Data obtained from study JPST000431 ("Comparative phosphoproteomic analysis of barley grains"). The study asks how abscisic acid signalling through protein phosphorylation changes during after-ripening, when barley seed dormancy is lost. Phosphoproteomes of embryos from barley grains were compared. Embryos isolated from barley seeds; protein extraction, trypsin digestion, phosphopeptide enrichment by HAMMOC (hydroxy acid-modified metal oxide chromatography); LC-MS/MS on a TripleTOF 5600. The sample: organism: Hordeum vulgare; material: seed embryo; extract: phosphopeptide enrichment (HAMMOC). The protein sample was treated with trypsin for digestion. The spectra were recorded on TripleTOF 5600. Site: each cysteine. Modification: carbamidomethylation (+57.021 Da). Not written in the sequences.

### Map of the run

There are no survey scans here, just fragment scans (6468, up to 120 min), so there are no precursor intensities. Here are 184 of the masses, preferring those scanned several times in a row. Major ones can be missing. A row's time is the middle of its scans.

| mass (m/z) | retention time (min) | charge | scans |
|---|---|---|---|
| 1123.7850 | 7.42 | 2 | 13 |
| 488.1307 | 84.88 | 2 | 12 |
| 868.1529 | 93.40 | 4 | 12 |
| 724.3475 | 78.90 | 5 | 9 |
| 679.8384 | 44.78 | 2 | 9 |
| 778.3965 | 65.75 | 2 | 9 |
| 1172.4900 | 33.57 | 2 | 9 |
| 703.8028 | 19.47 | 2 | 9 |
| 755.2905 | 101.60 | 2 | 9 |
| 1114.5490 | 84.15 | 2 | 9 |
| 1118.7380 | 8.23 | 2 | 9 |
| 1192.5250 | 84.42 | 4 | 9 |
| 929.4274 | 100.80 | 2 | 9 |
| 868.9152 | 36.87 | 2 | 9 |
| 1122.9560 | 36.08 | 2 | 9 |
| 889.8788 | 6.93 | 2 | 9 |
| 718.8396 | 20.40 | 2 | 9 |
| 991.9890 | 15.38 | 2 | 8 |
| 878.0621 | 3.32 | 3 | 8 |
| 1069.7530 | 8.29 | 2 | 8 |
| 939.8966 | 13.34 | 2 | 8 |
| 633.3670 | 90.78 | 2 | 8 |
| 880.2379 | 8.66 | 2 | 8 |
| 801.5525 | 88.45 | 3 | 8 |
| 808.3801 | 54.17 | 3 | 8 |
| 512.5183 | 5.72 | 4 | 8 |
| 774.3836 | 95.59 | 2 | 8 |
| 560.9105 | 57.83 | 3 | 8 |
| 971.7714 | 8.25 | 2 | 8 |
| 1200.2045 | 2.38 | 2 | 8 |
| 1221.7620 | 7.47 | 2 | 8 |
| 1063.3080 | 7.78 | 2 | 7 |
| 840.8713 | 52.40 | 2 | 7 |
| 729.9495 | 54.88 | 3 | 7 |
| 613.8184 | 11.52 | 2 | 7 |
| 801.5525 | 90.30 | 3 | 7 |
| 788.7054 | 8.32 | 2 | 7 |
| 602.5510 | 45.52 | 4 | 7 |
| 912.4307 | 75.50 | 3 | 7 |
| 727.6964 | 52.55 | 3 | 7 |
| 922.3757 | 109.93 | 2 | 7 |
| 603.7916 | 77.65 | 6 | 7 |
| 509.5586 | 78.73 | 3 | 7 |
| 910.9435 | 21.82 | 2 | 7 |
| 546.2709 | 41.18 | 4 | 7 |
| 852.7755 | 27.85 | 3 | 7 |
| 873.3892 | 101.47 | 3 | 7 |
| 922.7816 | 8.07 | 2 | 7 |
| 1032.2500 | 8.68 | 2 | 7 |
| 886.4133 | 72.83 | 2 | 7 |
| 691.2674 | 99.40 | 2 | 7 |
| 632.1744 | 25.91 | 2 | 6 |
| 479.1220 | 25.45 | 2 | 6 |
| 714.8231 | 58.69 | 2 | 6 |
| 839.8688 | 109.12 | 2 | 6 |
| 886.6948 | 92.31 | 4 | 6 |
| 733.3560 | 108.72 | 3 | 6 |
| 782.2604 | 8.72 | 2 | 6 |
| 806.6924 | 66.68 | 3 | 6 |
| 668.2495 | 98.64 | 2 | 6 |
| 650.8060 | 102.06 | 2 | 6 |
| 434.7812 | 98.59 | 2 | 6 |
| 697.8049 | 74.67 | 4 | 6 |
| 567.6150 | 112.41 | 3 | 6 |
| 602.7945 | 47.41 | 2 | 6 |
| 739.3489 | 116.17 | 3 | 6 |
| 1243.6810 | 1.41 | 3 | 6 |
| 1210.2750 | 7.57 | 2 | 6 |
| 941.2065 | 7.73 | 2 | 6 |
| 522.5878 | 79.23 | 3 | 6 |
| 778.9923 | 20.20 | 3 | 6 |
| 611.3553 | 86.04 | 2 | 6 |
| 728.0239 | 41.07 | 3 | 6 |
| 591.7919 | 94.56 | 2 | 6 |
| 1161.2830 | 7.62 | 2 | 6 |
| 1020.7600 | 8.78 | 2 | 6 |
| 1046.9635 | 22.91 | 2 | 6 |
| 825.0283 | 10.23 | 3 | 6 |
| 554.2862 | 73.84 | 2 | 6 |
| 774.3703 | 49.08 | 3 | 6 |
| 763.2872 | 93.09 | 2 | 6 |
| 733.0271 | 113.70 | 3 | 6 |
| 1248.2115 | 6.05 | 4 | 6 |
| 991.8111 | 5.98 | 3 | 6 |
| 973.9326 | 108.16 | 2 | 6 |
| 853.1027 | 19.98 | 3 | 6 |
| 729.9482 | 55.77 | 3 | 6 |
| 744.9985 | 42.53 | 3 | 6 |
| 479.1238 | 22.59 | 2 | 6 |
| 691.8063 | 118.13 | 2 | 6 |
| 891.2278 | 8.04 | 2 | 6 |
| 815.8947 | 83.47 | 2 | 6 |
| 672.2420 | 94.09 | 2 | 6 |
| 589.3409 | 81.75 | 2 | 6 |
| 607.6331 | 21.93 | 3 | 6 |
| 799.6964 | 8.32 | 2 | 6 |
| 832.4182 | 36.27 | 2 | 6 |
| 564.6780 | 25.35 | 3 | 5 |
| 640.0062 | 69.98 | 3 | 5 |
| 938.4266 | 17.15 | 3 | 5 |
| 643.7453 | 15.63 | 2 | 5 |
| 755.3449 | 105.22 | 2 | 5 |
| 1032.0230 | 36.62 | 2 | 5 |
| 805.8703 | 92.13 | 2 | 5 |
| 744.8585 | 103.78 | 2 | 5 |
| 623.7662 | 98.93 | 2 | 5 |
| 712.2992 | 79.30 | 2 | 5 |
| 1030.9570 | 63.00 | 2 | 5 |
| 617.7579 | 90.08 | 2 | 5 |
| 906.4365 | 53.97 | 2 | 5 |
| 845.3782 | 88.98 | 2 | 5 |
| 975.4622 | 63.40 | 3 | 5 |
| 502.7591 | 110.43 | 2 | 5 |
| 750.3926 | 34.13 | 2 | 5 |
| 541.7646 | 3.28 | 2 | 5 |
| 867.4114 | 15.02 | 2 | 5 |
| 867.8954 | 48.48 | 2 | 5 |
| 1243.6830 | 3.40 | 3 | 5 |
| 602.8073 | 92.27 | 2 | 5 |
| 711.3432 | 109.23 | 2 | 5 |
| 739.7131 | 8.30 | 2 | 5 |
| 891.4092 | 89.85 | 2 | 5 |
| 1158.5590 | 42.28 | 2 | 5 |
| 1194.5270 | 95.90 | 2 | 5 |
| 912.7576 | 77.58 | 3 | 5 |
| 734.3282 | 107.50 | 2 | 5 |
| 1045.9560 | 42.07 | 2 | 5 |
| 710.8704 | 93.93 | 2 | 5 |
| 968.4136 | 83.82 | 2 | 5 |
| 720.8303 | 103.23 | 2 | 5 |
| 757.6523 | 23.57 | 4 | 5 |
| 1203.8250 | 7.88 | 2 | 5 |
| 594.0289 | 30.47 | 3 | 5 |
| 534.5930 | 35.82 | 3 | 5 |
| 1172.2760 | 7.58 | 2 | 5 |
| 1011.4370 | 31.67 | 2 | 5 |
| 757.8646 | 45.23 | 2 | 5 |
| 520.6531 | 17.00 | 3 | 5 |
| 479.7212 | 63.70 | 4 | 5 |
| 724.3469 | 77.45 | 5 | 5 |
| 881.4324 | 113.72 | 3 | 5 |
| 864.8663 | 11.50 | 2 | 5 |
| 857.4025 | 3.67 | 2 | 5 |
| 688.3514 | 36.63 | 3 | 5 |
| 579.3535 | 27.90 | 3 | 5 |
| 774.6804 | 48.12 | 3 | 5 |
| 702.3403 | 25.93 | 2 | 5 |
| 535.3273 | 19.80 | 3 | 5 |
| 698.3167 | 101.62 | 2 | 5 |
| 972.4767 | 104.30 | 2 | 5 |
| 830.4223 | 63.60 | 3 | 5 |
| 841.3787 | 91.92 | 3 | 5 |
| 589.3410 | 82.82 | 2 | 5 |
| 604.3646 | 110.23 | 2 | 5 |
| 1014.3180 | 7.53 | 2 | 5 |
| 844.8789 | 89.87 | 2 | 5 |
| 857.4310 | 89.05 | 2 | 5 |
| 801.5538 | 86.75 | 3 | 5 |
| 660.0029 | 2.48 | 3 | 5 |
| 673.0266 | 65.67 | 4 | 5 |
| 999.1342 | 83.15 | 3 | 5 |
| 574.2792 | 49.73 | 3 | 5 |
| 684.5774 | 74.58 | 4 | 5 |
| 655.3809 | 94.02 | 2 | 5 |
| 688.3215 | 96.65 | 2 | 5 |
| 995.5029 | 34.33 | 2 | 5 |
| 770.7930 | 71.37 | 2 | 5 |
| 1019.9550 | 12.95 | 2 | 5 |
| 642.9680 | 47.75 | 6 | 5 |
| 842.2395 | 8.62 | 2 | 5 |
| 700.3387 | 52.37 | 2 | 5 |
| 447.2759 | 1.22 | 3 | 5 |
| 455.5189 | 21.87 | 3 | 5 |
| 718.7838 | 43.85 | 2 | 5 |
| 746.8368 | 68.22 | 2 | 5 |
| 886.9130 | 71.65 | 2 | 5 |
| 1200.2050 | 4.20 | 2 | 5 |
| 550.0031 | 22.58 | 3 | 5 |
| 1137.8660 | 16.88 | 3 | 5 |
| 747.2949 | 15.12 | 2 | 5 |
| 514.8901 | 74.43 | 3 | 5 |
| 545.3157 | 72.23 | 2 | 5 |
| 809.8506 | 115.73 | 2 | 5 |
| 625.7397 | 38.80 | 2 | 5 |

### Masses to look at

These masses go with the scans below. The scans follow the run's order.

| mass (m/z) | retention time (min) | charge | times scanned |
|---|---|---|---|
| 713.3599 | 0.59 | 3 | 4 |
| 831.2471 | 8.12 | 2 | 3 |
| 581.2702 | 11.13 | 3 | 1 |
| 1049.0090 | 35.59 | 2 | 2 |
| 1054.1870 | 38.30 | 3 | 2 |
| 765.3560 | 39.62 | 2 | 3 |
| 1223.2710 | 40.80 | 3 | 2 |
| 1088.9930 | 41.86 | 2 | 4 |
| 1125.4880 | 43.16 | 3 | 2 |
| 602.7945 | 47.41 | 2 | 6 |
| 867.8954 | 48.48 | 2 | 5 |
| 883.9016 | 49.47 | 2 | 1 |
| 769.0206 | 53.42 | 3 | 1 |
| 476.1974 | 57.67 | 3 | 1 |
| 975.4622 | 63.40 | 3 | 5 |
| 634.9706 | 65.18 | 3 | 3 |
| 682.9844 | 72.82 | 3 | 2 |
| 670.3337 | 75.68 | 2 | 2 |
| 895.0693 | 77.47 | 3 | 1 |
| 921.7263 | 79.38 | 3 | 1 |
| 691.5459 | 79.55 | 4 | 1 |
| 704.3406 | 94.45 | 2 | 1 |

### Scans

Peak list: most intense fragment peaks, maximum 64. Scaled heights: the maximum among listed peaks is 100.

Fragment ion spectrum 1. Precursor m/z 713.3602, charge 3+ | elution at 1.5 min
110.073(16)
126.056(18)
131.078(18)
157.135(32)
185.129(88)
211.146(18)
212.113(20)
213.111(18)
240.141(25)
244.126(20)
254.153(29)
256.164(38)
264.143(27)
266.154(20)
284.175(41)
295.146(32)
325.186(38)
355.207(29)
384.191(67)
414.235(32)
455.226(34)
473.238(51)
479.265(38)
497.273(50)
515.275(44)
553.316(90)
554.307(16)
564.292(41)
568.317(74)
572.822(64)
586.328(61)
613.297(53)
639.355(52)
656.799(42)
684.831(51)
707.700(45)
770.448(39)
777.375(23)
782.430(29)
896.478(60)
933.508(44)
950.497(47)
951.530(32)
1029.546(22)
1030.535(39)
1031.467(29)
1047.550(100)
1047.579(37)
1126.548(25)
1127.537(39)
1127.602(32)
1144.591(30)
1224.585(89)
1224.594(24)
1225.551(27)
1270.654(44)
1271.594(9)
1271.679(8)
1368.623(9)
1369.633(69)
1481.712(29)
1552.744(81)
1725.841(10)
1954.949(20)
Best hit: LAASATAALGSPPPAAAS[Phospho]PTAHK
Confidence in the match: leaning, 65%
Other contenders: LAASATAALGS[Phospho]PPPAAASPTAHK - doubtful, 35%
The site of the modification is ambiguous.
Peak labels under the best match:
| m/z | ion |
|---|---|
| 110.073 | H immonium |
| 157.135 | a2 |
| 185.129 | b2 |
| 256.164 | b3 |
| 284.175 | y2 |
| 325.186 | b4-H2O |
| 355.207 | y3 |
| 414.235 | b5 |
| 497.273 | b6-H2O |
| 515.275 | b6 |
| 553.316 | y5 |
| 568.317 | b7-H2O |
| 586.328 | b7 |
| 639.355 | b8-H2O |
| 684.831 | y14 2+ |
| 770.448 | b9 |
| 896.478 | b11-H2O |
| 1029.546 | y11-H3PO4 |
| 1127.537 | y11 |
| 1224.585 | y12 |
| 1270.654 | y14-H3PO4 |
| 1368.623 | y14 |
| 1481.712 | y15 |
| 1552.744 | y16 |

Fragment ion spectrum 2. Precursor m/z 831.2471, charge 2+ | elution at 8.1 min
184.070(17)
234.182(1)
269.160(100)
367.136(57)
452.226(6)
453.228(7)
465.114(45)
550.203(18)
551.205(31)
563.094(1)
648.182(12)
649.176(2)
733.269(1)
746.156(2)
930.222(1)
Best hit: GCS[Phospho]M[Oxidation]VDDDSES[Phospho]QR
Confidence in the match: doubtful, 30%
Other contenders: GCS[Phospho]M[Oxidation]VDDDS[Phospho]ESQR - doubtful, 20%; GCSM[Oxidation]VDDDS[Phospho]ES[Phospho]QR - doubtful, 5%
The site of the modification is ambiguous.
Peak labels under the best match: no ion series assigned

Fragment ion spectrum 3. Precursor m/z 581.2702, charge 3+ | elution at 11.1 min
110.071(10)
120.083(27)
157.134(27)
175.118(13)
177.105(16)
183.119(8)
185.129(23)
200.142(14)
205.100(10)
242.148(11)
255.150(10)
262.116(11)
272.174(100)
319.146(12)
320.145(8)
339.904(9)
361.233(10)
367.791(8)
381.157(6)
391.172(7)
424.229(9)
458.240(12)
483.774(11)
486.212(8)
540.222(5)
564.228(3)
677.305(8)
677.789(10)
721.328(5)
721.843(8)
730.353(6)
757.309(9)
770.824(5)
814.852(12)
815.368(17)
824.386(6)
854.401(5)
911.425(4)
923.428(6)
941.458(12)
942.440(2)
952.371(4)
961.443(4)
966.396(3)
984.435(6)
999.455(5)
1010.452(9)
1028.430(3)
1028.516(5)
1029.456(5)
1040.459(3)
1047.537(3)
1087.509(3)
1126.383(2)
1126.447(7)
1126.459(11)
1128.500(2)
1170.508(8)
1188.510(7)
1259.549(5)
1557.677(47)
Best hit: LAGFNLSSSSHTST[Phospho]PR
Confidence in the match: tentative, 60%
Other contenders: LAGFNLSSSSHTS[Phospho]TPR - doubtful, 25%; LAGFNLSSSS[Phospho]HTSTPR - doubtful, 5%
The site of the modification is ambiguous.
Peak labels under the best match:
| m/z | ion |
|---|---|
| 110.071 | H immonium |
| 120.083 | F immonium |
| 157.134 | a2 |
| 175.118 | y1 |
| 185.129 | b2 |
| 242.148 | b3 |
| 255.150 | y2-NH3 |
| 262.116 | internal FN |
| 272.174 | y2 |
| 381.157 | y6-NH3 2+ |
| 540.222 | y4 |
| 677.305 | y12 2+ |
| 730.353 | y14-H3PO4 2+ |
| 770.824 | y14-NH3 2+ |
| 814.852 | y15 2+ |
| 854.401 | y8-H3PO4 |
| 941.458 | y9-H3PO4 |
| 952.371 | y8 |
| 1126.447 | y10 |
| 1557.677 | y14 |

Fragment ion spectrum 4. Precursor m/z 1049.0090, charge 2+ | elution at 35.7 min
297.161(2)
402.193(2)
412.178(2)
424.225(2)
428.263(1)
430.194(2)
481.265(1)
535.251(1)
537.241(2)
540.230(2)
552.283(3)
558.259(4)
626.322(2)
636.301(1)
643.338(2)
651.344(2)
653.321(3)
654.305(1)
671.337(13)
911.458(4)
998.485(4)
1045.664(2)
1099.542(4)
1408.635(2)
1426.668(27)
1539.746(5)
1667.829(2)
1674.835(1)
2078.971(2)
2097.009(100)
Best hit: AGDSVQLPTETSPYVQYNK
Confidence in the match: confident, 99%
Other contenders: none found
Peak labels:
| m/z | ion |
|---|---|
| 412.178 | b5-H2O |
| 424.225 | y3 |
| 430.194 | b5 |
| 535.251 | y4-NH3 |
| 552.283 | y4 |
| 558.259 | b6 |
| 643.338 | a7 |
| 651.344 | y5 |
| 653.321 | b7-H2O |
| 654.305 | b7-NH3 |
| 671.337 | b7 |
| 911.458 | y7 |
| 998.485 | b10 |
| 1099.542 | b11 |
| 1426.668 | y12 |
| 1539.746 | y13 |
| 1667.829 | y14 |
| 2097.009 | precursor |

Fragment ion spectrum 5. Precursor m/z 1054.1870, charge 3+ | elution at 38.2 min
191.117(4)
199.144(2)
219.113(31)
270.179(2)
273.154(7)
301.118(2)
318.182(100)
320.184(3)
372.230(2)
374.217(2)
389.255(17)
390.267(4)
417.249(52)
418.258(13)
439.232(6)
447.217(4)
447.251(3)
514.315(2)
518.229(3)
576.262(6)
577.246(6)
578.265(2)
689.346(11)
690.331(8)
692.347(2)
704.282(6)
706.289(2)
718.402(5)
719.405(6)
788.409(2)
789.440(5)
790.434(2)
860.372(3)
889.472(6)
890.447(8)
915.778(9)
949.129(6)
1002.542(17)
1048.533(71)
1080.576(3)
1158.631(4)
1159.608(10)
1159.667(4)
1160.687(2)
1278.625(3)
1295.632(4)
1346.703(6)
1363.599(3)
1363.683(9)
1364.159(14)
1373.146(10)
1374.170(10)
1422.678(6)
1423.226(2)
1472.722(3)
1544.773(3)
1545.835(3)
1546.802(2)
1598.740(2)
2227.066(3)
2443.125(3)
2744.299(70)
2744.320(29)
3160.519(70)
Best hit: AFVVPGFTDADGVGYVAQGEGVLTVIENGEK with a sodium ion in place of a proton (+21.982 Da) (unlocalised)
Confidence in the match: tentative, 40%
Other contenders: none found
Peak labels:
| m/z | ion |
|---|---|
| 191.117 | a2 |
| 199.144 | internal VV |
| 219.113 | b2 |
| 270.179 | internal GVL |
| 318.182 | b3 |
| 389.255 | a4 |
| 417.249 | b4 |
| 447.217 | y4 |
| 576.262 | y5 |
| 689.346 | y6 |
| 718.402 | b7 |
| 788.409 | y7 |
| 889.472 | y8 |
| 1002.542 | y9 |
| 1158.631 | y11 |
| 1295.632 | y25 2+ |
| 1364.159 | y27-NH3 2+ |
| 2227.066 | y22 |
| 2443.125 | y24 |
| 2744.299 | y27 |

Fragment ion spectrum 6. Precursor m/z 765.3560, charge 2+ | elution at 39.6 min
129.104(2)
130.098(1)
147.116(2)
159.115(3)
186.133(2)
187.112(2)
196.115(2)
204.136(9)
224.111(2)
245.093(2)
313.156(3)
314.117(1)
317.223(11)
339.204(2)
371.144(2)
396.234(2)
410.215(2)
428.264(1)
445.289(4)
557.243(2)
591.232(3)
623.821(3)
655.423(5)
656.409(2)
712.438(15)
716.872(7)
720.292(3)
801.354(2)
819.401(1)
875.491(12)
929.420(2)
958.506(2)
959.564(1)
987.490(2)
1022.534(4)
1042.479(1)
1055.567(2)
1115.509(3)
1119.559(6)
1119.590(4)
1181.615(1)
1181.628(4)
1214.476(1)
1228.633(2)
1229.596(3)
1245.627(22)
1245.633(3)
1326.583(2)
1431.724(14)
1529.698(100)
Best hit: SVGS[Phospho]PM[Oxidation]YGPLQIGK
Confidence in the match: fairly confident, 95%
Other contenders: none found
Peak labels:
| m/z | ion |
|---|---|
| 129.104 | y1-H2O |
| 159.115 | a2 |
| 204.136 | y2 |
| 313.156 | b4-H3PO4 |
| 317.223 | y3 |
| 339.204 | internal PLQ |
| 557.243 | b6-H3PO4 |
| 655.423 | y6 |
| 712.438 | y7 |
| 720.292 | b7-H3PO4 |
| 875.491 | y8 |
| 1022.534 | y9 |
| 1115.509 | b11-H3PO4 |
| 1119.590 | y10 |
| 1245.627 | y12-H3PO4 |
| 1326.583 | b12 |

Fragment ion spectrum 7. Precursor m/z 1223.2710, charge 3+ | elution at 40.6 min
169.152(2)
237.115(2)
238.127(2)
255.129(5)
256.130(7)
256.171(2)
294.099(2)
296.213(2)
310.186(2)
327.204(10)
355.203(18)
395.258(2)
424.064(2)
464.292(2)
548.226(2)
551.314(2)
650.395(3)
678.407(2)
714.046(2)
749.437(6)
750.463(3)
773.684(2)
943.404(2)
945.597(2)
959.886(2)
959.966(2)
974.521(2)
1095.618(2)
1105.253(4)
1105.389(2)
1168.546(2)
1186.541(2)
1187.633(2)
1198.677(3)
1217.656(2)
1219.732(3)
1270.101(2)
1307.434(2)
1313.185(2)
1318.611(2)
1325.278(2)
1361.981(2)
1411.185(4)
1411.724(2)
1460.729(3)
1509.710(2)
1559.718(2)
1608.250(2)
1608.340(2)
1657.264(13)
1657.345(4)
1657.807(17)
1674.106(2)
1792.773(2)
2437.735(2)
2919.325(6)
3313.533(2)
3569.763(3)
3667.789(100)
Best hit: SPAVPVVVPVSPS[Phospho]PEVQPAGGDGAPKPQPEEQQQGK
Confidence in the match: leaning, 80%
Other contenders: SPAVPVVVPVS[Phospho]PSPEVQPAGGDGAPKPQPEEQQQGK - doubtful, 5%
The site of the modification is ambiguous.
Peak labels under the best match:
| m/z | ion |
|---|---|
| 256.130 | b3 |
| 327.204 | a4 |
| 355.203 | b4 |
| 551.314 | b6 |
| 650.395 | b7 |
| 959.966 | y19 2+ |
| 1168.546 | y10 |
| 1198.677 | b13-H3PO4 |
| 1270.101 | y24 2+ |
| 1318.611 | y25 2+ |
| 1411.185 | y28-H3PO4 2+ |
| 1411.724 | b29 2+ |
| 1460.729 | y29-H3PO4 2+ |
| 1509.710 | y29 2+ |
| 1608.340 | y32-H3PO4 2+ |
| 2919.325 | y28 |
| 3667.789 | precursor |

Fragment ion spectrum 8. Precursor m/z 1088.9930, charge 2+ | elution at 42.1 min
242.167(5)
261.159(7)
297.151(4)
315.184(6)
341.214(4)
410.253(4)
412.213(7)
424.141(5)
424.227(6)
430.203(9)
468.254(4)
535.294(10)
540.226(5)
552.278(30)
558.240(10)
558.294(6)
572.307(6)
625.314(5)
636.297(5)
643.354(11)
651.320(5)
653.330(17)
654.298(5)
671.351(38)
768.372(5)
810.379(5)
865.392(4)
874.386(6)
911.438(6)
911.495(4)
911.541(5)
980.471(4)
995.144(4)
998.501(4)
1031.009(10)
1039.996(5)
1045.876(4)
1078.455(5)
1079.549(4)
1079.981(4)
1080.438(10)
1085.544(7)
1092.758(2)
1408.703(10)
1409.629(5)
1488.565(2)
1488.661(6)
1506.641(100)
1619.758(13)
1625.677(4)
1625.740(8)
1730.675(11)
Relative to scan 4, the neutral mass is about 79.97 Da heavier. The peaks in common include that scan's b5, b7, b10, y3 and y4. Shifted by that mass: scan 4's y12 to 1506.641.
Best hit: AGDSVQLPTETS[Phospho]PYVQYNK
Confidence in the match: tentative, 60%
Other contenders: AGDSVQLPTET[Phospho]SPYVQYNK - doubtful, 15%; AGDSVQLPT[Phospho]ETSPYVQYNK - doubtful, 10%; AGDSVQLPTETSPY[Phospho]VQYNK - doubtful, 5%
The site of the modification is ambiguous.
Peak labels under the best match:
| m/z | ion |
|---|---|
| 261.159 | y2 |
| 424.227 | y3 |
| 430.203 | b5 |
| 552.278 | y4 |
| 651.320 | internal PYVQY |
| 653.330 | b7-H2O |
| 654.298 | b7-NH3 |
| 671.351 | b7 |
| 810.379 | y13 2+ |
| 865.392 | y14-H2O 2+ |
| 874.386 | y14 2+ |
| 980.471 | b10-H2O |
| 998.501 | b10 |
| 1039.996 | precursor-H3PO4 2+ |
| 1078.455 | y8 |
| 1079.981 | precursor-H2O 2+ |
| 1408.703 | y12-H3PO4 |
| 1409.629 | y11 |
| 1488.661 | y12-H2O |
| 1506.641 | y12 |
| 1619.758 | y13 |
| 1625.740 | b15 |

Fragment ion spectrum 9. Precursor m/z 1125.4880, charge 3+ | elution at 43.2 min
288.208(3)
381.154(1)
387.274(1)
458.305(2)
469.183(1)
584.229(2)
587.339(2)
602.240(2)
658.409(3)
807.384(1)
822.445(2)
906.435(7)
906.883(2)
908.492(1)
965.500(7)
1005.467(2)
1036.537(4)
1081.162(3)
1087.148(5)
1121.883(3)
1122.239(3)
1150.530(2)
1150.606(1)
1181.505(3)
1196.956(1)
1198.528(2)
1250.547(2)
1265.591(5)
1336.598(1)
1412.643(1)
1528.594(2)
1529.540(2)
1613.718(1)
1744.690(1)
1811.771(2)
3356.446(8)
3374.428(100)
Best hit: QGTEADTATHVSS[Phospho]PTPTSNM[Oxidation]DNAGSYAEAVLR
Confidence in the match: fairly confident, 85%
Other contenders: none found
Peak labels:
| m/z | ion |
|---|---|
| 288.208 | y2 |
| 387.274 | y3 |
| 458.305 | y4 |
| 584.229 | b6-H2O |
| 602.240 | b6 |
| 908.492 | y8 |
| 965.500 | y9 |
| 1005.467 | y19 2+ |
| 1036.537 | y10 |
| 1150.606 | y11 |
| 1181.505 | b12-NH3 |
| 1196.956 | b23-NH3 2+ |
| 1198.528 | b12 |
| 1250.547 | y23 2+ |
| 1265.591 | y12 |
| 1336.598 | y25 2+ |
| 1412.643 | y13 |
| 1613.718 | y15 |
| 1744.690 | b17-NH3 |
| 3374.428 | precursor |

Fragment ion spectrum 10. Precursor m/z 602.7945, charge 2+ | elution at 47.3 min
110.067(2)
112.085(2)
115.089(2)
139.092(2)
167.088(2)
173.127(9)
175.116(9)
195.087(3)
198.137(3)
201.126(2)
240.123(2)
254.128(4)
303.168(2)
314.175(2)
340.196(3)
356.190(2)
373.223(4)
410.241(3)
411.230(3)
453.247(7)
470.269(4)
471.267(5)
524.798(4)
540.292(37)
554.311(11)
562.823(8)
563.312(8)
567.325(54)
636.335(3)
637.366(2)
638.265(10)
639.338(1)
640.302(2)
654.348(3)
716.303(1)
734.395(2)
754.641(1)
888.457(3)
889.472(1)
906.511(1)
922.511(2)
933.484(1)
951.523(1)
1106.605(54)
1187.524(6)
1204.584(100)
Best hit: SINRS[Phospho]PPPTR
Confidence in the match: confident, 99%
Other contenders: none found
Peak labels:
| m/z | ion |
|---|---|
| 173.127 | a2 |
| 175.116 | y1 |
| 201.126 | b2 |
| 356.190 | y3-NH3 |
| 373.223 | y3 |
| 453.247 | y4-NH3 |
| 470.269 | y4 |
| 471.267 | b4 |
| 540.292 | b5-H3PO4 |
| 567.325 | y5 |
| 636.335 | y6-H3PO4 |
| 638.265 | b5 |
| 716.303 | y6-H2O |
| 734.395 | b7-H3PO4 |
| 1204.584 | precursor |

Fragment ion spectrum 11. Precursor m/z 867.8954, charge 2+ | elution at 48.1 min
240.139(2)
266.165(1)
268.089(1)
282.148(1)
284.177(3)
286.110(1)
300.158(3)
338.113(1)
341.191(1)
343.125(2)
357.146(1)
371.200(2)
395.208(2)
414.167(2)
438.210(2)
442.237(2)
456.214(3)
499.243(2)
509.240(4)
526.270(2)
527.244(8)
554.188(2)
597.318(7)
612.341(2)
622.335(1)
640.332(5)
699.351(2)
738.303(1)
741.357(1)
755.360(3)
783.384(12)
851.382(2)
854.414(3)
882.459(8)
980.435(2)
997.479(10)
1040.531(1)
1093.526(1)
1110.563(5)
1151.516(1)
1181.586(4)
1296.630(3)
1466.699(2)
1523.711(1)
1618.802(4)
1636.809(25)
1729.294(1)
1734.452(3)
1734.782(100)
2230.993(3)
Best hit: IGS[Phospho]TDAIDVWANQHK
Confidence in the match: fairly confident, 95%
Other contenders: none found
Peak labels:
| m/z | ion |
|---|---|
| 284.177 | y2 |
| 338.113 | b3 |
| 395.208 | y3-NH3 |
| 456.214 | b5-H3PO4 |
| 499.243 | y8 2+ |
| 509.240 | y4-NH3 |
| 526.270 | y4 |
| 527.244 | b6-H3PO4 |
| 554.188 | b5 |
| 597.318 | y5 |
| 640.332 | b7-H3PO4 |
| 699.351 | y12 2+ |
| 738.303 | b7 |
| 755.360 | b8-H3PO4 |
| 783.384 | y6 |
| 854.414 | b9-H3PO4 |
| 882.459 | y7 |
| 997.479 | y8 |
| 1093.526 | y9-NH3 |
| 1110.563 | y9 |
| 1181.586 | y10 |
| 1296.630 | y11 |
| 1466.699 | y13-H3PO4 |
| 1523.711 | y14-H3PO4 |
| 1734.782 | precursor |

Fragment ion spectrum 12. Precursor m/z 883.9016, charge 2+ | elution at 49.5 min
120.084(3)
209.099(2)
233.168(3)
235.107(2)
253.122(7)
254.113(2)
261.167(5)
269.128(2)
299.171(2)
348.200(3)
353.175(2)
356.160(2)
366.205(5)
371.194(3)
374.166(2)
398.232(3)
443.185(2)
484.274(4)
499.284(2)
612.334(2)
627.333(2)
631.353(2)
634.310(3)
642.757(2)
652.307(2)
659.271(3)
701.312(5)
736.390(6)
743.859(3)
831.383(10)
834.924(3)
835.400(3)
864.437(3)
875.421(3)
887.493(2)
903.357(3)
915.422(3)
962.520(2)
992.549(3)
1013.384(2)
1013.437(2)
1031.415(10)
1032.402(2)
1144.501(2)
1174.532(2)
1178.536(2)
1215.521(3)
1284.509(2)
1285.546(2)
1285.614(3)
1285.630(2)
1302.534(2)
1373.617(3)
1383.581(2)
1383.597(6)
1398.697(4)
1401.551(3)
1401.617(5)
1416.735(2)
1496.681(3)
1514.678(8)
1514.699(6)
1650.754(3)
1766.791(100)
Best hit: AGASSSS[Phospho]FKQPSSVIFS
Confidence in the match: tentative, 40%
Other contenders: AGASSS[Phospho]SFKQPSSVIFS - tentative, 40%; AGAS[Phospho]SSSFKQPSSVIFS - doubtful, 10%; AGASS[Phospho]SSFKQPSSVIFS - doubtful, 5%
The site of the modification is ambiguous.
Peak labels under the best match:
| m/z | ion |
|---|---|
| 120.084 | F immonium |
| 235.107 | y2-H2O |
| 253.122 | y2 |
| 269.128 | b4-H2O |
| 356.160 | b5-H2O |
| 366.205 | y3 |
| 371.194 | internal PSSV |
| 374.166 | b5 |
| 443.185 | b6-H2O |
| 642.757 | b13-H2O 2+ |
| 652.307 | b14-H3PO4 2+ |
| 701.312 | b14 2+ |
| 736.390 | y7 |
| 831.383 | b16 2+ |
| 834.924 | precursor-H3PO4 2+ |
| 864.437 | y8 |
| 903.357 | b9 |
| 992.549 | y9 |
| 1031.415 | b10 |
| 1215.521 | b12 |
| 1284.509 | b13-H2O |
| 1302.534 | b13 |
| 1373.617 | a14 |
| 1383.597 | b14-H2O |
| 1401.617 | b14 |
| 1416.735 | b15-H3PO4 |
| 1496.681 | b15-H2O |
| 1514.699 | b15 |

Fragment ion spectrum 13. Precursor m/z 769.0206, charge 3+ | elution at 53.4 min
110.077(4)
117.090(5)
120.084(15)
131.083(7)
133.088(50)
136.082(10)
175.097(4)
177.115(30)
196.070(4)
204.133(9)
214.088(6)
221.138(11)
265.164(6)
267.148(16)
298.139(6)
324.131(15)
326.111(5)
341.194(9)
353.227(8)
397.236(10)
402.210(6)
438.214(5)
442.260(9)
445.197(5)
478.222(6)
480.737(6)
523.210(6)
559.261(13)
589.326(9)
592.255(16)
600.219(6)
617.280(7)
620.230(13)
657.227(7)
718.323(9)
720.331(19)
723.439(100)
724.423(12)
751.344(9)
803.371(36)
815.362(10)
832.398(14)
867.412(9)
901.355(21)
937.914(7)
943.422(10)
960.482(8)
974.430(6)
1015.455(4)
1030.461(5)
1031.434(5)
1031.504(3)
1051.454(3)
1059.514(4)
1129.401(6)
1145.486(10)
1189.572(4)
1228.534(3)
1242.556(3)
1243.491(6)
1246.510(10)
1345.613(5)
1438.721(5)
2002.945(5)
Best hit: GSSAQADHIYSEVQNEFTHGK
Confidence in the match: fairly confident, 90%
Other contenders: none found
Peak labels:
| m/z | ion |
|---|---|
| 120.084 | F immonium |
| 204.133 | y2 |
| 341.194 | y3 |
| 480.737 | y8 2+ |
| 600.219 | b7-NH3 |
| 815.362 | y7-NH3 |
| 832.398 | y7 |
| 867.412 | b9 |
| 943.422 | y8-NH3 |
| 974.430 | b18-NH3 2+ |
| 1030.461 | b10 |
| 1051.454 | b19 2+ |
| 1059.514 | y9 |
| 1228.534 | b12-H2O |
| 1246.510 | b12 |
| 1345.613 | b13 |
| 2002.945 | y17 |

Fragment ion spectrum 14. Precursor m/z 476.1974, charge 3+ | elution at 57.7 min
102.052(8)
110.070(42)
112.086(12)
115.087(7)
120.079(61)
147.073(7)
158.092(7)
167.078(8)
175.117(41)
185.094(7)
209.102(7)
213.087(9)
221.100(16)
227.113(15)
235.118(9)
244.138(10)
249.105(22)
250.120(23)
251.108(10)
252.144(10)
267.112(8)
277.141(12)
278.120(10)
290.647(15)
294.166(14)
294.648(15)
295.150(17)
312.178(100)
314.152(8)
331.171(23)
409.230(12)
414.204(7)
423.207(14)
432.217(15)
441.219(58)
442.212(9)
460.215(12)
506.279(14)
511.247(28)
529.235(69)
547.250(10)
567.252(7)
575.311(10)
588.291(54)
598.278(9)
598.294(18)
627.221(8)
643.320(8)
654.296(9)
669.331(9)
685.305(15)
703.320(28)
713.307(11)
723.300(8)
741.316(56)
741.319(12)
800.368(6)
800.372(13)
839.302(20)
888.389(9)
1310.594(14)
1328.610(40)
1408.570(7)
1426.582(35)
Best hit: SSRES[Phospho]PDFEHR
Confidence in the match: confident, 98%
Other contenders: none found
Peak labels:
| m/z | ion |
|---|---|
| 110.070 | H immonium |
| 112.086 | R-NH3 immonium |
| 120.079 | F immonium |
| 158.092 | y1-NH3 |
| 175.117 | y1 |
| 185.094 | internal PD-CO |
| 213.087 | internal PD |
| 294.166 | y2-H2O |
| 294.648 | y4 2+ |
| 295.150 | y2-NH3 |
| 312.178 | y2 |
| 314.152 | b3-NH3 |
| 331.171 | b3 |
| 423.207 | y3-H2O |
| 432.217 | a4 |
| 441.219 | y3 |
| 442.212 | b4-H2O |
| 460.215 | b4 |
| 529.235 | b5-H3PO4 |
| 588.291 | y4 |
| 627.221 | b5 |
| 685.305 | y5-H2O |
| 703.320 | y5 |
| 741.316 | b7-H3PO4 |
| 800.368 | y6 |
| 839.302 | b7 |
| 888.389 | b8-H3PO4 |
| 1426.582 | precursor |

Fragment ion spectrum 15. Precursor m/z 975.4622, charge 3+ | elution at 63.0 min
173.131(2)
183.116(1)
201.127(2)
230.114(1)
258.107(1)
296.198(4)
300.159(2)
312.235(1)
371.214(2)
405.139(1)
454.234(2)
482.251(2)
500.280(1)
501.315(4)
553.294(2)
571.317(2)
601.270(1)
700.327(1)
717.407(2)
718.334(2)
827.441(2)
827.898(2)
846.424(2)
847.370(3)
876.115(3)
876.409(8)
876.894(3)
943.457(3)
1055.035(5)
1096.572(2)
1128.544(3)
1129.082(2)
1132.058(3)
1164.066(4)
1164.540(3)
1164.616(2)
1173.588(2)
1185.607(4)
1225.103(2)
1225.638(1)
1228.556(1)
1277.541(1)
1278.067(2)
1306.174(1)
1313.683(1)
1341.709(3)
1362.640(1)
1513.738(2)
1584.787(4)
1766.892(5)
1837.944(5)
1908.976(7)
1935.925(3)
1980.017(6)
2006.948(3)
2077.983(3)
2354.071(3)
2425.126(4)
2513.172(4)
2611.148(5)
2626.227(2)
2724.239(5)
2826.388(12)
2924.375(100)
Best hit: VTIGEAM[Oxidation]EAAALS[Phospho]AGDRPLEETDAAAIR
Confidence in the match: confident, 99%
Other contenders: none found
Peak labels:
| m/z | ion |
|---|---|
| 173.131 | a2 |
| 183.116 | b2-H2O |
| 201.127 | b2 |
| 258.107 | internal GEA |
| 296.198 | b3-H2O |
| 300.159 | y6-NH3 2+ |
| 500.280 | b5 |
| 501.315 | y5 |
| 553.294 | b6-H2O |
| 571.317 | b6 |
| 700.327 | b7-H2O |
| 718.334 | b7 |
| 846.424 | y8 |
| 847.370 | b8 |
| 876.409 | y16 2+ |
| 1055.035 | y21-H3PO4 2+ |
| 1128.544 | y22-H3PO4 2+ |
| 1164.066 | y23-H3PO4 2+ |
| 1173.588 | b12 |
| 1185.607 | y11 |
| 1341.709 | y12 |
| 1362.640 | y26 2+ |
| 1513.738 | y14 |
| 1584.787 | y15 |
| 1766.892 | y17-H3PO4 |
| 1837.944 | y18-H3PO4 |
| 1908.976 | y19-H3PO4 |
| 1935.925 | y18 |
| 1980.017 | y20-H3PO4 |
| 2006.948 | y19 |
| 2077.983 | y20 |
| 2354.071 | y22 |
| 2425.126 | y23 |
| 2513.172 | y25-H3PO4 |
| 2611.148 | y25 |
| 2626.227 | y26-H3PO4 |
| 2724.239 | y26 |
| 2924.375 | precursor |

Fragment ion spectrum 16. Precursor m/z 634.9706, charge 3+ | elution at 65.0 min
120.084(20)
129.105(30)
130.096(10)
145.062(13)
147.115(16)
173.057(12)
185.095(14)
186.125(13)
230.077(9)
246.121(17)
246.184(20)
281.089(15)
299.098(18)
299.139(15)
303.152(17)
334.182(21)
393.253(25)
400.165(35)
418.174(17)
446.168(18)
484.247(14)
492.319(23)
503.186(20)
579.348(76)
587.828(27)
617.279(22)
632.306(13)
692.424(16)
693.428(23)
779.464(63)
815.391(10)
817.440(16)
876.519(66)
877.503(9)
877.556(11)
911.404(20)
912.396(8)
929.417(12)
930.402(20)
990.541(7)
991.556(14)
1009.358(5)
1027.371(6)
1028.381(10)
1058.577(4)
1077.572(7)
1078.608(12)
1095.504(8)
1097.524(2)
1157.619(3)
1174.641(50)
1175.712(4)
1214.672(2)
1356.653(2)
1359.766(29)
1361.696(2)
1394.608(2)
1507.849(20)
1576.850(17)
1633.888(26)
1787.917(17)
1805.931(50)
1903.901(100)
Best hit: DGGS[Phospho]FGKPSGGPSLSVFVK
Confidence in the match: confident, 99%
Other contenders: none found
Peak labels:
| m/z | ion |
|---|---|
| 145.062 | a2 |
| 147.115 | y1 |
| 173.057 | b2 |
| 186.125 | internal GK |
| 230.077 | b3 |
| 246.184 | y2 |
| 299.098 | b4-H3PO4 |
| 393.253 | y3 |
| 446.168 | b5-H3PO4 |
| 492.319 | y4 |
| 503.186 | b6-H3PO4 |
| 579.348 | y5 |
| 587.828 | y12 2+ |
| 692.424 | y6 |
| 779.464 | y7 |
| 876.519 | y8 |
| 929.417 | b11-H3PO4 |
| 1009.358 | b11-H2O |
| 1027.371 | b11 |
| 1157.619 | y12-NH3 |
| 1174.641 | y12 |
| 1359.766 | y14 |

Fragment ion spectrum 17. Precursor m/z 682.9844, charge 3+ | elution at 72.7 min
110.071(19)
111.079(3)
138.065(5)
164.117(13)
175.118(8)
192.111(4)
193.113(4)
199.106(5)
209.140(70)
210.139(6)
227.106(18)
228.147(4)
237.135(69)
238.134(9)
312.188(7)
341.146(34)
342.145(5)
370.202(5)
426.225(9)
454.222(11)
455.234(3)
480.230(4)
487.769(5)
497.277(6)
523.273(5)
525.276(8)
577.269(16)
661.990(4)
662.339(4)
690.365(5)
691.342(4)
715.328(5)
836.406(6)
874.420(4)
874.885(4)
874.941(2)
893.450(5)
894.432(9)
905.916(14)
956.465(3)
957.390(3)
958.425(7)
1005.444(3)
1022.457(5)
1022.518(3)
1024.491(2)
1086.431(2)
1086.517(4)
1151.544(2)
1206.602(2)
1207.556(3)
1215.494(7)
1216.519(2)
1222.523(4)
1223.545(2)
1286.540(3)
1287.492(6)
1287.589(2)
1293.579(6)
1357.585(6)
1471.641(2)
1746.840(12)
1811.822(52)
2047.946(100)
Best hit: HVPENIAAEEGGQQQM[Oxidation]HR
Confidence in the match: fairly confident, 90%
Other contenders: none found
Peak labels:
| m/z | ion |
|---|---|
| 110.071 | H immonium |
| 175.118 | y1 |
| 209.140 | a2 |
| 237.135 | b2 |
| 341.146 | internal PEN |
| 523.273 | y4-CH4SO |
| 577.269 | b5 |
| 690.365 | b6 |
| 715.328 | y5 |
| 836.406 | y7-CH4SO |
| 905.916 | y16 2+ |
| 1215.494 | y10 |
| 1286.540 | y11 |
| 1293.579 | y12-CH4SO |
| 1357.585 | y12 |

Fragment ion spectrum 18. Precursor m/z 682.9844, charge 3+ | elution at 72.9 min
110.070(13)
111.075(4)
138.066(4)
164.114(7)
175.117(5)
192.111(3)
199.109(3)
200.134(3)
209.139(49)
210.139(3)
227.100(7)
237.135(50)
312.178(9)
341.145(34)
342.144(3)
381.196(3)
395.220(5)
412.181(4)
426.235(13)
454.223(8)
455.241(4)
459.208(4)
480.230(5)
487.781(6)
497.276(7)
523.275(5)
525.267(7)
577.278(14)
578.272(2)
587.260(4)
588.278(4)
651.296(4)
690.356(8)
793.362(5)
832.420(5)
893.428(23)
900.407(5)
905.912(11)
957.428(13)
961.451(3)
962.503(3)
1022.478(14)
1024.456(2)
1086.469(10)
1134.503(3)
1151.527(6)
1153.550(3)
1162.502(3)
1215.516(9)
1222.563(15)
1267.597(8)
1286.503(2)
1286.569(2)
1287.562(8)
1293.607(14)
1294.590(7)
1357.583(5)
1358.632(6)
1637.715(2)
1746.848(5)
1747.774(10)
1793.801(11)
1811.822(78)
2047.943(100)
Same precursor as scan 17 and at about the same time. Recurring here: scan 17's b2, b5, b6, y1, y10, y12 and y16 2+.
Best hit: HVPENIAAEEGGQQQM[Oxidation]HR
Confidence in the match: confident, 99%
Other contenders: none found
Peak labels:
| m/z | ion |
|---|---|
| 110.070 | H immonium |
| 175.117 | y1 |
| 209.139 | a2 |
| 237.135 | b2 |
| 312.178 | y2 |
| 341.145 | internal PEN |
| 381.196 | b7 2+ |
| 459.208 | y3 |
| 523.275 | y4-CH4SO |
| 525.267 | internal PENIA |
| 577.278 | b5 |
| 587.260 | y4 |
| 690.356 | b6 |
| 832.420 | b8 |
| 893.428 | y8-CH4SO |
| 900.407 | y7 |
| 905.912 | y16 2+ |
| 957.428 | y8 |
| 1022.478 | y9-CH4SO |
| 1086.469 | y9 |
| 1215.516 | y10 |
| 1286.569 | y11 |
| 1357.583 | y12 |
| 1793.801 | y16-NH3 |

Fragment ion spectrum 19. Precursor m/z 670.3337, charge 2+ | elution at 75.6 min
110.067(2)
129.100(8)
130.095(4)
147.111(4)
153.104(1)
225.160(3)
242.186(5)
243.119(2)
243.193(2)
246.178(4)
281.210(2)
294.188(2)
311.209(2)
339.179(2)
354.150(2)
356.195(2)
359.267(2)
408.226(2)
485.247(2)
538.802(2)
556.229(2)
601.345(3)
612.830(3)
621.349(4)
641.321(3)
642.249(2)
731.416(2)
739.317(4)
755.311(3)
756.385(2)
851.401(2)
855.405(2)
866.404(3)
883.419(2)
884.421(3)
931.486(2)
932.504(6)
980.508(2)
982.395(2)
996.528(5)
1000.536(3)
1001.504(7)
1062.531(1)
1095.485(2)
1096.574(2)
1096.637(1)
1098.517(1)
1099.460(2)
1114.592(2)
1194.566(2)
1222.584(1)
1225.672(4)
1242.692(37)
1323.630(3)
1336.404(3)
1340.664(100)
Best hit: KIS[Phospho]NSENQLVK
Confidence in the match: fairly confident, 85%
Other contenders: none found
Peak labels:
| m/z | ion |
|---|---|
| 147.111 | y1 |
| 225.160 | b2-NH3 |
| 242.186 | b2 |
| 246.178 | y2 |
| 311.209 | b3-H3PO4 |
| 359.267 | y3 |
| 621.349 | precursor-H3PO4 2+ |
| 641.321 | b6-H3PO4 |
| 739.317 | b6 |
| 883.419 | b8-H3PO4 |
| 931.486 | y8 |
| 996.528 | b9-H3PO4 |

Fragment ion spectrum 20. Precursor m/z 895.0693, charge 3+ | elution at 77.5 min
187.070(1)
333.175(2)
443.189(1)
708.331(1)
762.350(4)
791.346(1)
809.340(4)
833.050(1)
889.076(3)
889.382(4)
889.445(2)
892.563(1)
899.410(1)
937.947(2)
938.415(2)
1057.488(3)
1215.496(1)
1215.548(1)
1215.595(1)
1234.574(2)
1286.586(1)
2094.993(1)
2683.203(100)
Best hit: DAAGQQHTPAAGEYAGTGTHGAEATGEK
Confidence in the match: fairly confident, 90%
Other contenders: none found
Peak labels:
| m/z | ion |
|---|---|
| 187.070 | b2 |
| 333.175 | y3 |
| 443.189 | b5 |
| 762.350 | y8 |
| 791.346 | b8-H2O |
| 809.340 | b8 |
| 889.076 | precursor-H2O 3+ |
| 889.382 | precursor-NH3 3+ |
| 899.410 | y9 |
| 937.947 | y20 2+ |
| 1057.488 | y11 |
| 1215.548 | y13 |
| 1286.586 | y14 |

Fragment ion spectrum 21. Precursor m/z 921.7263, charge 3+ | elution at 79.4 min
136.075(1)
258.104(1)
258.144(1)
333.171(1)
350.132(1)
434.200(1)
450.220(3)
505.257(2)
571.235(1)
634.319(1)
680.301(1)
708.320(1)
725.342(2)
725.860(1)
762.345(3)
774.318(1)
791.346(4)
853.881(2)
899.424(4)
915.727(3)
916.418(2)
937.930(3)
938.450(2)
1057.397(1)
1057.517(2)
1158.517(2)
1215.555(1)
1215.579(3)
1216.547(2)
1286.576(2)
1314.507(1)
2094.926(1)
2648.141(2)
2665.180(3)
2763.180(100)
Relative to scan 20, the neutral mass is about 79.97 Da heavier. Recurring here: scan 20's y3, y9, y13, y14 and y20 2+.
Best hit: DAAGQQHT[Phospho]PAAGEYAGTGTHGAEATGEK
Confidence in the match: fairly confident, 90%
Other contenders: none found
Peak labels:
| m/z | ion |
|---|---|
| 136.075 | Y immonium |
| 258.104 | b3 |
| 258.144 | y2-H2O |
| 333.171 | y3 |
| 350.132 | internal GEY |
| 450.220 | y9 2+ |
| 505.257 | y5 |
| 708.320 | b7 |
| 725.342 | y15 2+ |
| 791.346 | b8-H3PO4 |
| 853.881 | y18 2+ |
| 899.424 | y9 |
| 915.727 | precursor-H2O 3+ |
| 937.930 | y20 2+ |
| 1057.397 | b10 |
| 1158.517 | y12 |
| 1215.555 | y13 |
| 1216.547 | b13-H3PO4 |
| 1286.576 | y14 |
| 1314.507 | b13 |
| 2094.926 | y22-H3PO4 |
| 2648.141 | y27 |

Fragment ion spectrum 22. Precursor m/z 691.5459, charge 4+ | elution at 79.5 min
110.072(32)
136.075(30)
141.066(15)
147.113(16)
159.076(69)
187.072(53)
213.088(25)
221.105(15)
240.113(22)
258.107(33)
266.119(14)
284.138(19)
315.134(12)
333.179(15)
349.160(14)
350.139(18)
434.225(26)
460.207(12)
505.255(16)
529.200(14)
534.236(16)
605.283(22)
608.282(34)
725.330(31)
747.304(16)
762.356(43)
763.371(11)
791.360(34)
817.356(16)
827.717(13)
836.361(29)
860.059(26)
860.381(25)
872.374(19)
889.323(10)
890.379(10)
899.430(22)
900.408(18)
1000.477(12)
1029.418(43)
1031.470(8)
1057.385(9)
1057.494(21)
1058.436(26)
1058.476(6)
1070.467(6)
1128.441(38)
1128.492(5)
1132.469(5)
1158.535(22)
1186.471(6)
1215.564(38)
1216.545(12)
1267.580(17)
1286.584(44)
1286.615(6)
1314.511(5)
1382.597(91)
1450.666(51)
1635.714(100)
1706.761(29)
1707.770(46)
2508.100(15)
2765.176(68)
Same neutral mass as scan 21, in a different charge state and at about the same time. Shared peaks include that scan's b13, y3, y5, y9, y12, y13, y14 and y15 2+.
Best hit: DAAGQQHT[Phospho]PAAGEYAGTGTHGAEATGEK
Confidence in the match: confident, 99%
Other contenders: none found
Peak labels:
| m/z | ion |
|---|---|
| 110.072 | H immonium |
| 136.075 | Y immonium |
| 147.113 | y1 |
| 159.076 | a2 |
| 187.072 | b2 |
| 258.107 | b3 |
| 315.134 | b4 |
| 333.179 | y3 |
| 434.225 | y4 |
| 505.255 | y5 |
| 529.200 | b10 2+ |
| 608.282 | y13 2+ |
| 725.330 | y15 2+ |
| 762.356 | y8 |
| 889.323 | b8 |
| 899.430 | y9 |
| 1000.477 | y10 |
| 1057.494 | y11 |
| 1128.441 | b11 |
| 1158.535 | y12 |
| 1215.564 | y13 |
| 1216.545 | b13-H3PO4 |
| 1286.584 | y14 |
| 1314.511 | b13 |
| 1635.714 | y17 |
| 1706.761 | y18 |
| 1707.770 | y18 M+1 |

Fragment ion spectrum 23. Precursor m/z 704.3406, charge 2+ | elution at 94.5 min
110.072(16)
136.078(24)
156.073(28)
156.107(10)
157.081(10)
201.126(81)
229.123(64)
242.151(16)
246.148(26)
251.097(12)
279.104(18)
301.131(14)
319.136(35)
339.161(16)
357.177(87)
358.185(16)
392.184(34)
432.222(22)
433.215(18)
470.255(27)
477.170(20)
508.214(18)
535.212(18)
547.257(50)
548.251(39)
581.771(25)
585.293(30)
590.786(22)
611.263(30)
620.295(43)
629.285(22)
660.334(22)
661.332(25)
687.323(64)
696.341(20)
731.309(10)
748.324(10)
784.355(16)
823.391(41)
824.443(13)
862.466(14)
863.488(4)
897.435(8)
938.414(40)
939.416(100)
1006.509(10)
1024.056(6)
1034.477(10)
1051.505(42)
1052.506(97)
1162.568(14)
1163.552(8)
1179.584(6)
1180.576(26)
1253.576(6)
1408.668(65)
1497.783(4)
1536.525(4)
Best hit: DLQLDYIDLYH
Confidence in the match: confident, 99%
Other contenders: none found
Peak labels:
| m/z | ion |
|---|---|
| 110.072 | H immonium |
| 136.078 | Y immonium |
| 201.126 | a2 |
| 229.123 | b2 |
| 301.131 | y2-H2O |
| 319.136 | y2 |
| 339.161 | b3-H2O |
| 357.177 | b3 |
| 432.222 | y3 |
| 470.255 | b4 |
| 547.257 | y4 |
| 581.771 | y9-NH3 2+ |
| 585.293 | b5 |
| 660.334 | y5 |
| 823.391 | y6 |
| 938.414 | y7 |
| 1051.505 | y8 |
| 1179.584 | y9 |

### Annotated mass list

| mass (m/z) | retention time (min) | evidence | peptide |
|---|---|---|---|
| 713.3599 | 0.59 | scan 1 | LAASATAALGSPPPAAAS[Phospho]PTAHK (site uncertain) |
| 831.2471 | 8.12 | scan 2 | GCS[Phospho]M[Oxidation]VDDDSES[Phospho]QR (only a guess) |
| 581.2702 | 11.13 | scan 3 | LAGFNLSSSSHTST[Phospho]PR (site uncertain) |
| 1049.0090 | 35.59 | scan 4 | AGDSVQLPTETSPYVQYNK |
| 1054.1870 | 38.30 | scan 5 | AFVVPGFTDADGVGYVAQGEGVLTVIENGEK and a sodium ion in place of a proton (+21.982 Da), position not fixed by the fragments (only a guess) |
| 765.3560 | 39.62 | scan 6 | SVGS[Phospho]PM[Oxidation]YGPLQIGK |
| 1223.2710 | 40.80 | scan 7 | SPAVPVVVPVSPS[Phospho]PEVQPAGGDGAPKPQPEEQQQGK (site uncertain) |
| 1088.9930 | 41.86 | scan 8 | AGDSVQLPTETS[Phospho]PYVQYNK (site uncertain) |
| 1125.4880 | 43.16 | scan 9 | QGTEADTATHVSS[Phospho]PTPTSNM[Oxidation]DNAGSYAEAVLR |
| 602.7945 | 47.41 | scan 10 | SINRS[Phospho]PPPTR |
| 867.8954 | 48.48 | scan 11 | IGS[Phospho]TDAIDVWANQHK |
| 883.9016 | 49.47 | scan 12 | AGASSSS[Phospho]FKQPSSVIFS (site uncertain) |
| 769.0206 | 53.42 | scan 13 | GSSAQADHIYSEVQNEFTHGK |
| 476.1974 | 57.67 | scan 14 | SSRES[Phospho]PDFEHR |
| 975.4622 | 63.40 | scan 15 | VTIGEAM[Oxidation]EAAALS[Phospho]AGDRPLEETDAAAIR |
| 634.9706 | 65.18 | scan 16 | DGGS[Phospho]FGKPSGGPSLSVFVK |
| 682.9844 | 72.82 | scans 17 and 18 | HVPENIAAEEGGQQQM[Oxidation]HR |
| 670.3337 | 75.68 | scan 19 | KIS[Phospho]NSENQLVK |
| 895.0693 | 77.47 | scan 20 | DAAGQQHTPAAGEYAGTGTHGAEATGEK |
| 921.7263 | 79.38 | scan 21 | DAAGQQHT[Phospho]PAAGEYAGTGTHGAEATGEK |
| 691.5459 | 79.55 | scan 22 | DAAGQQHT[Phospho]PAAGEYAGTGTHGAEATGEK |
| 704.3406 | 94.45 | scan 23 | DLQLDYIDLYH |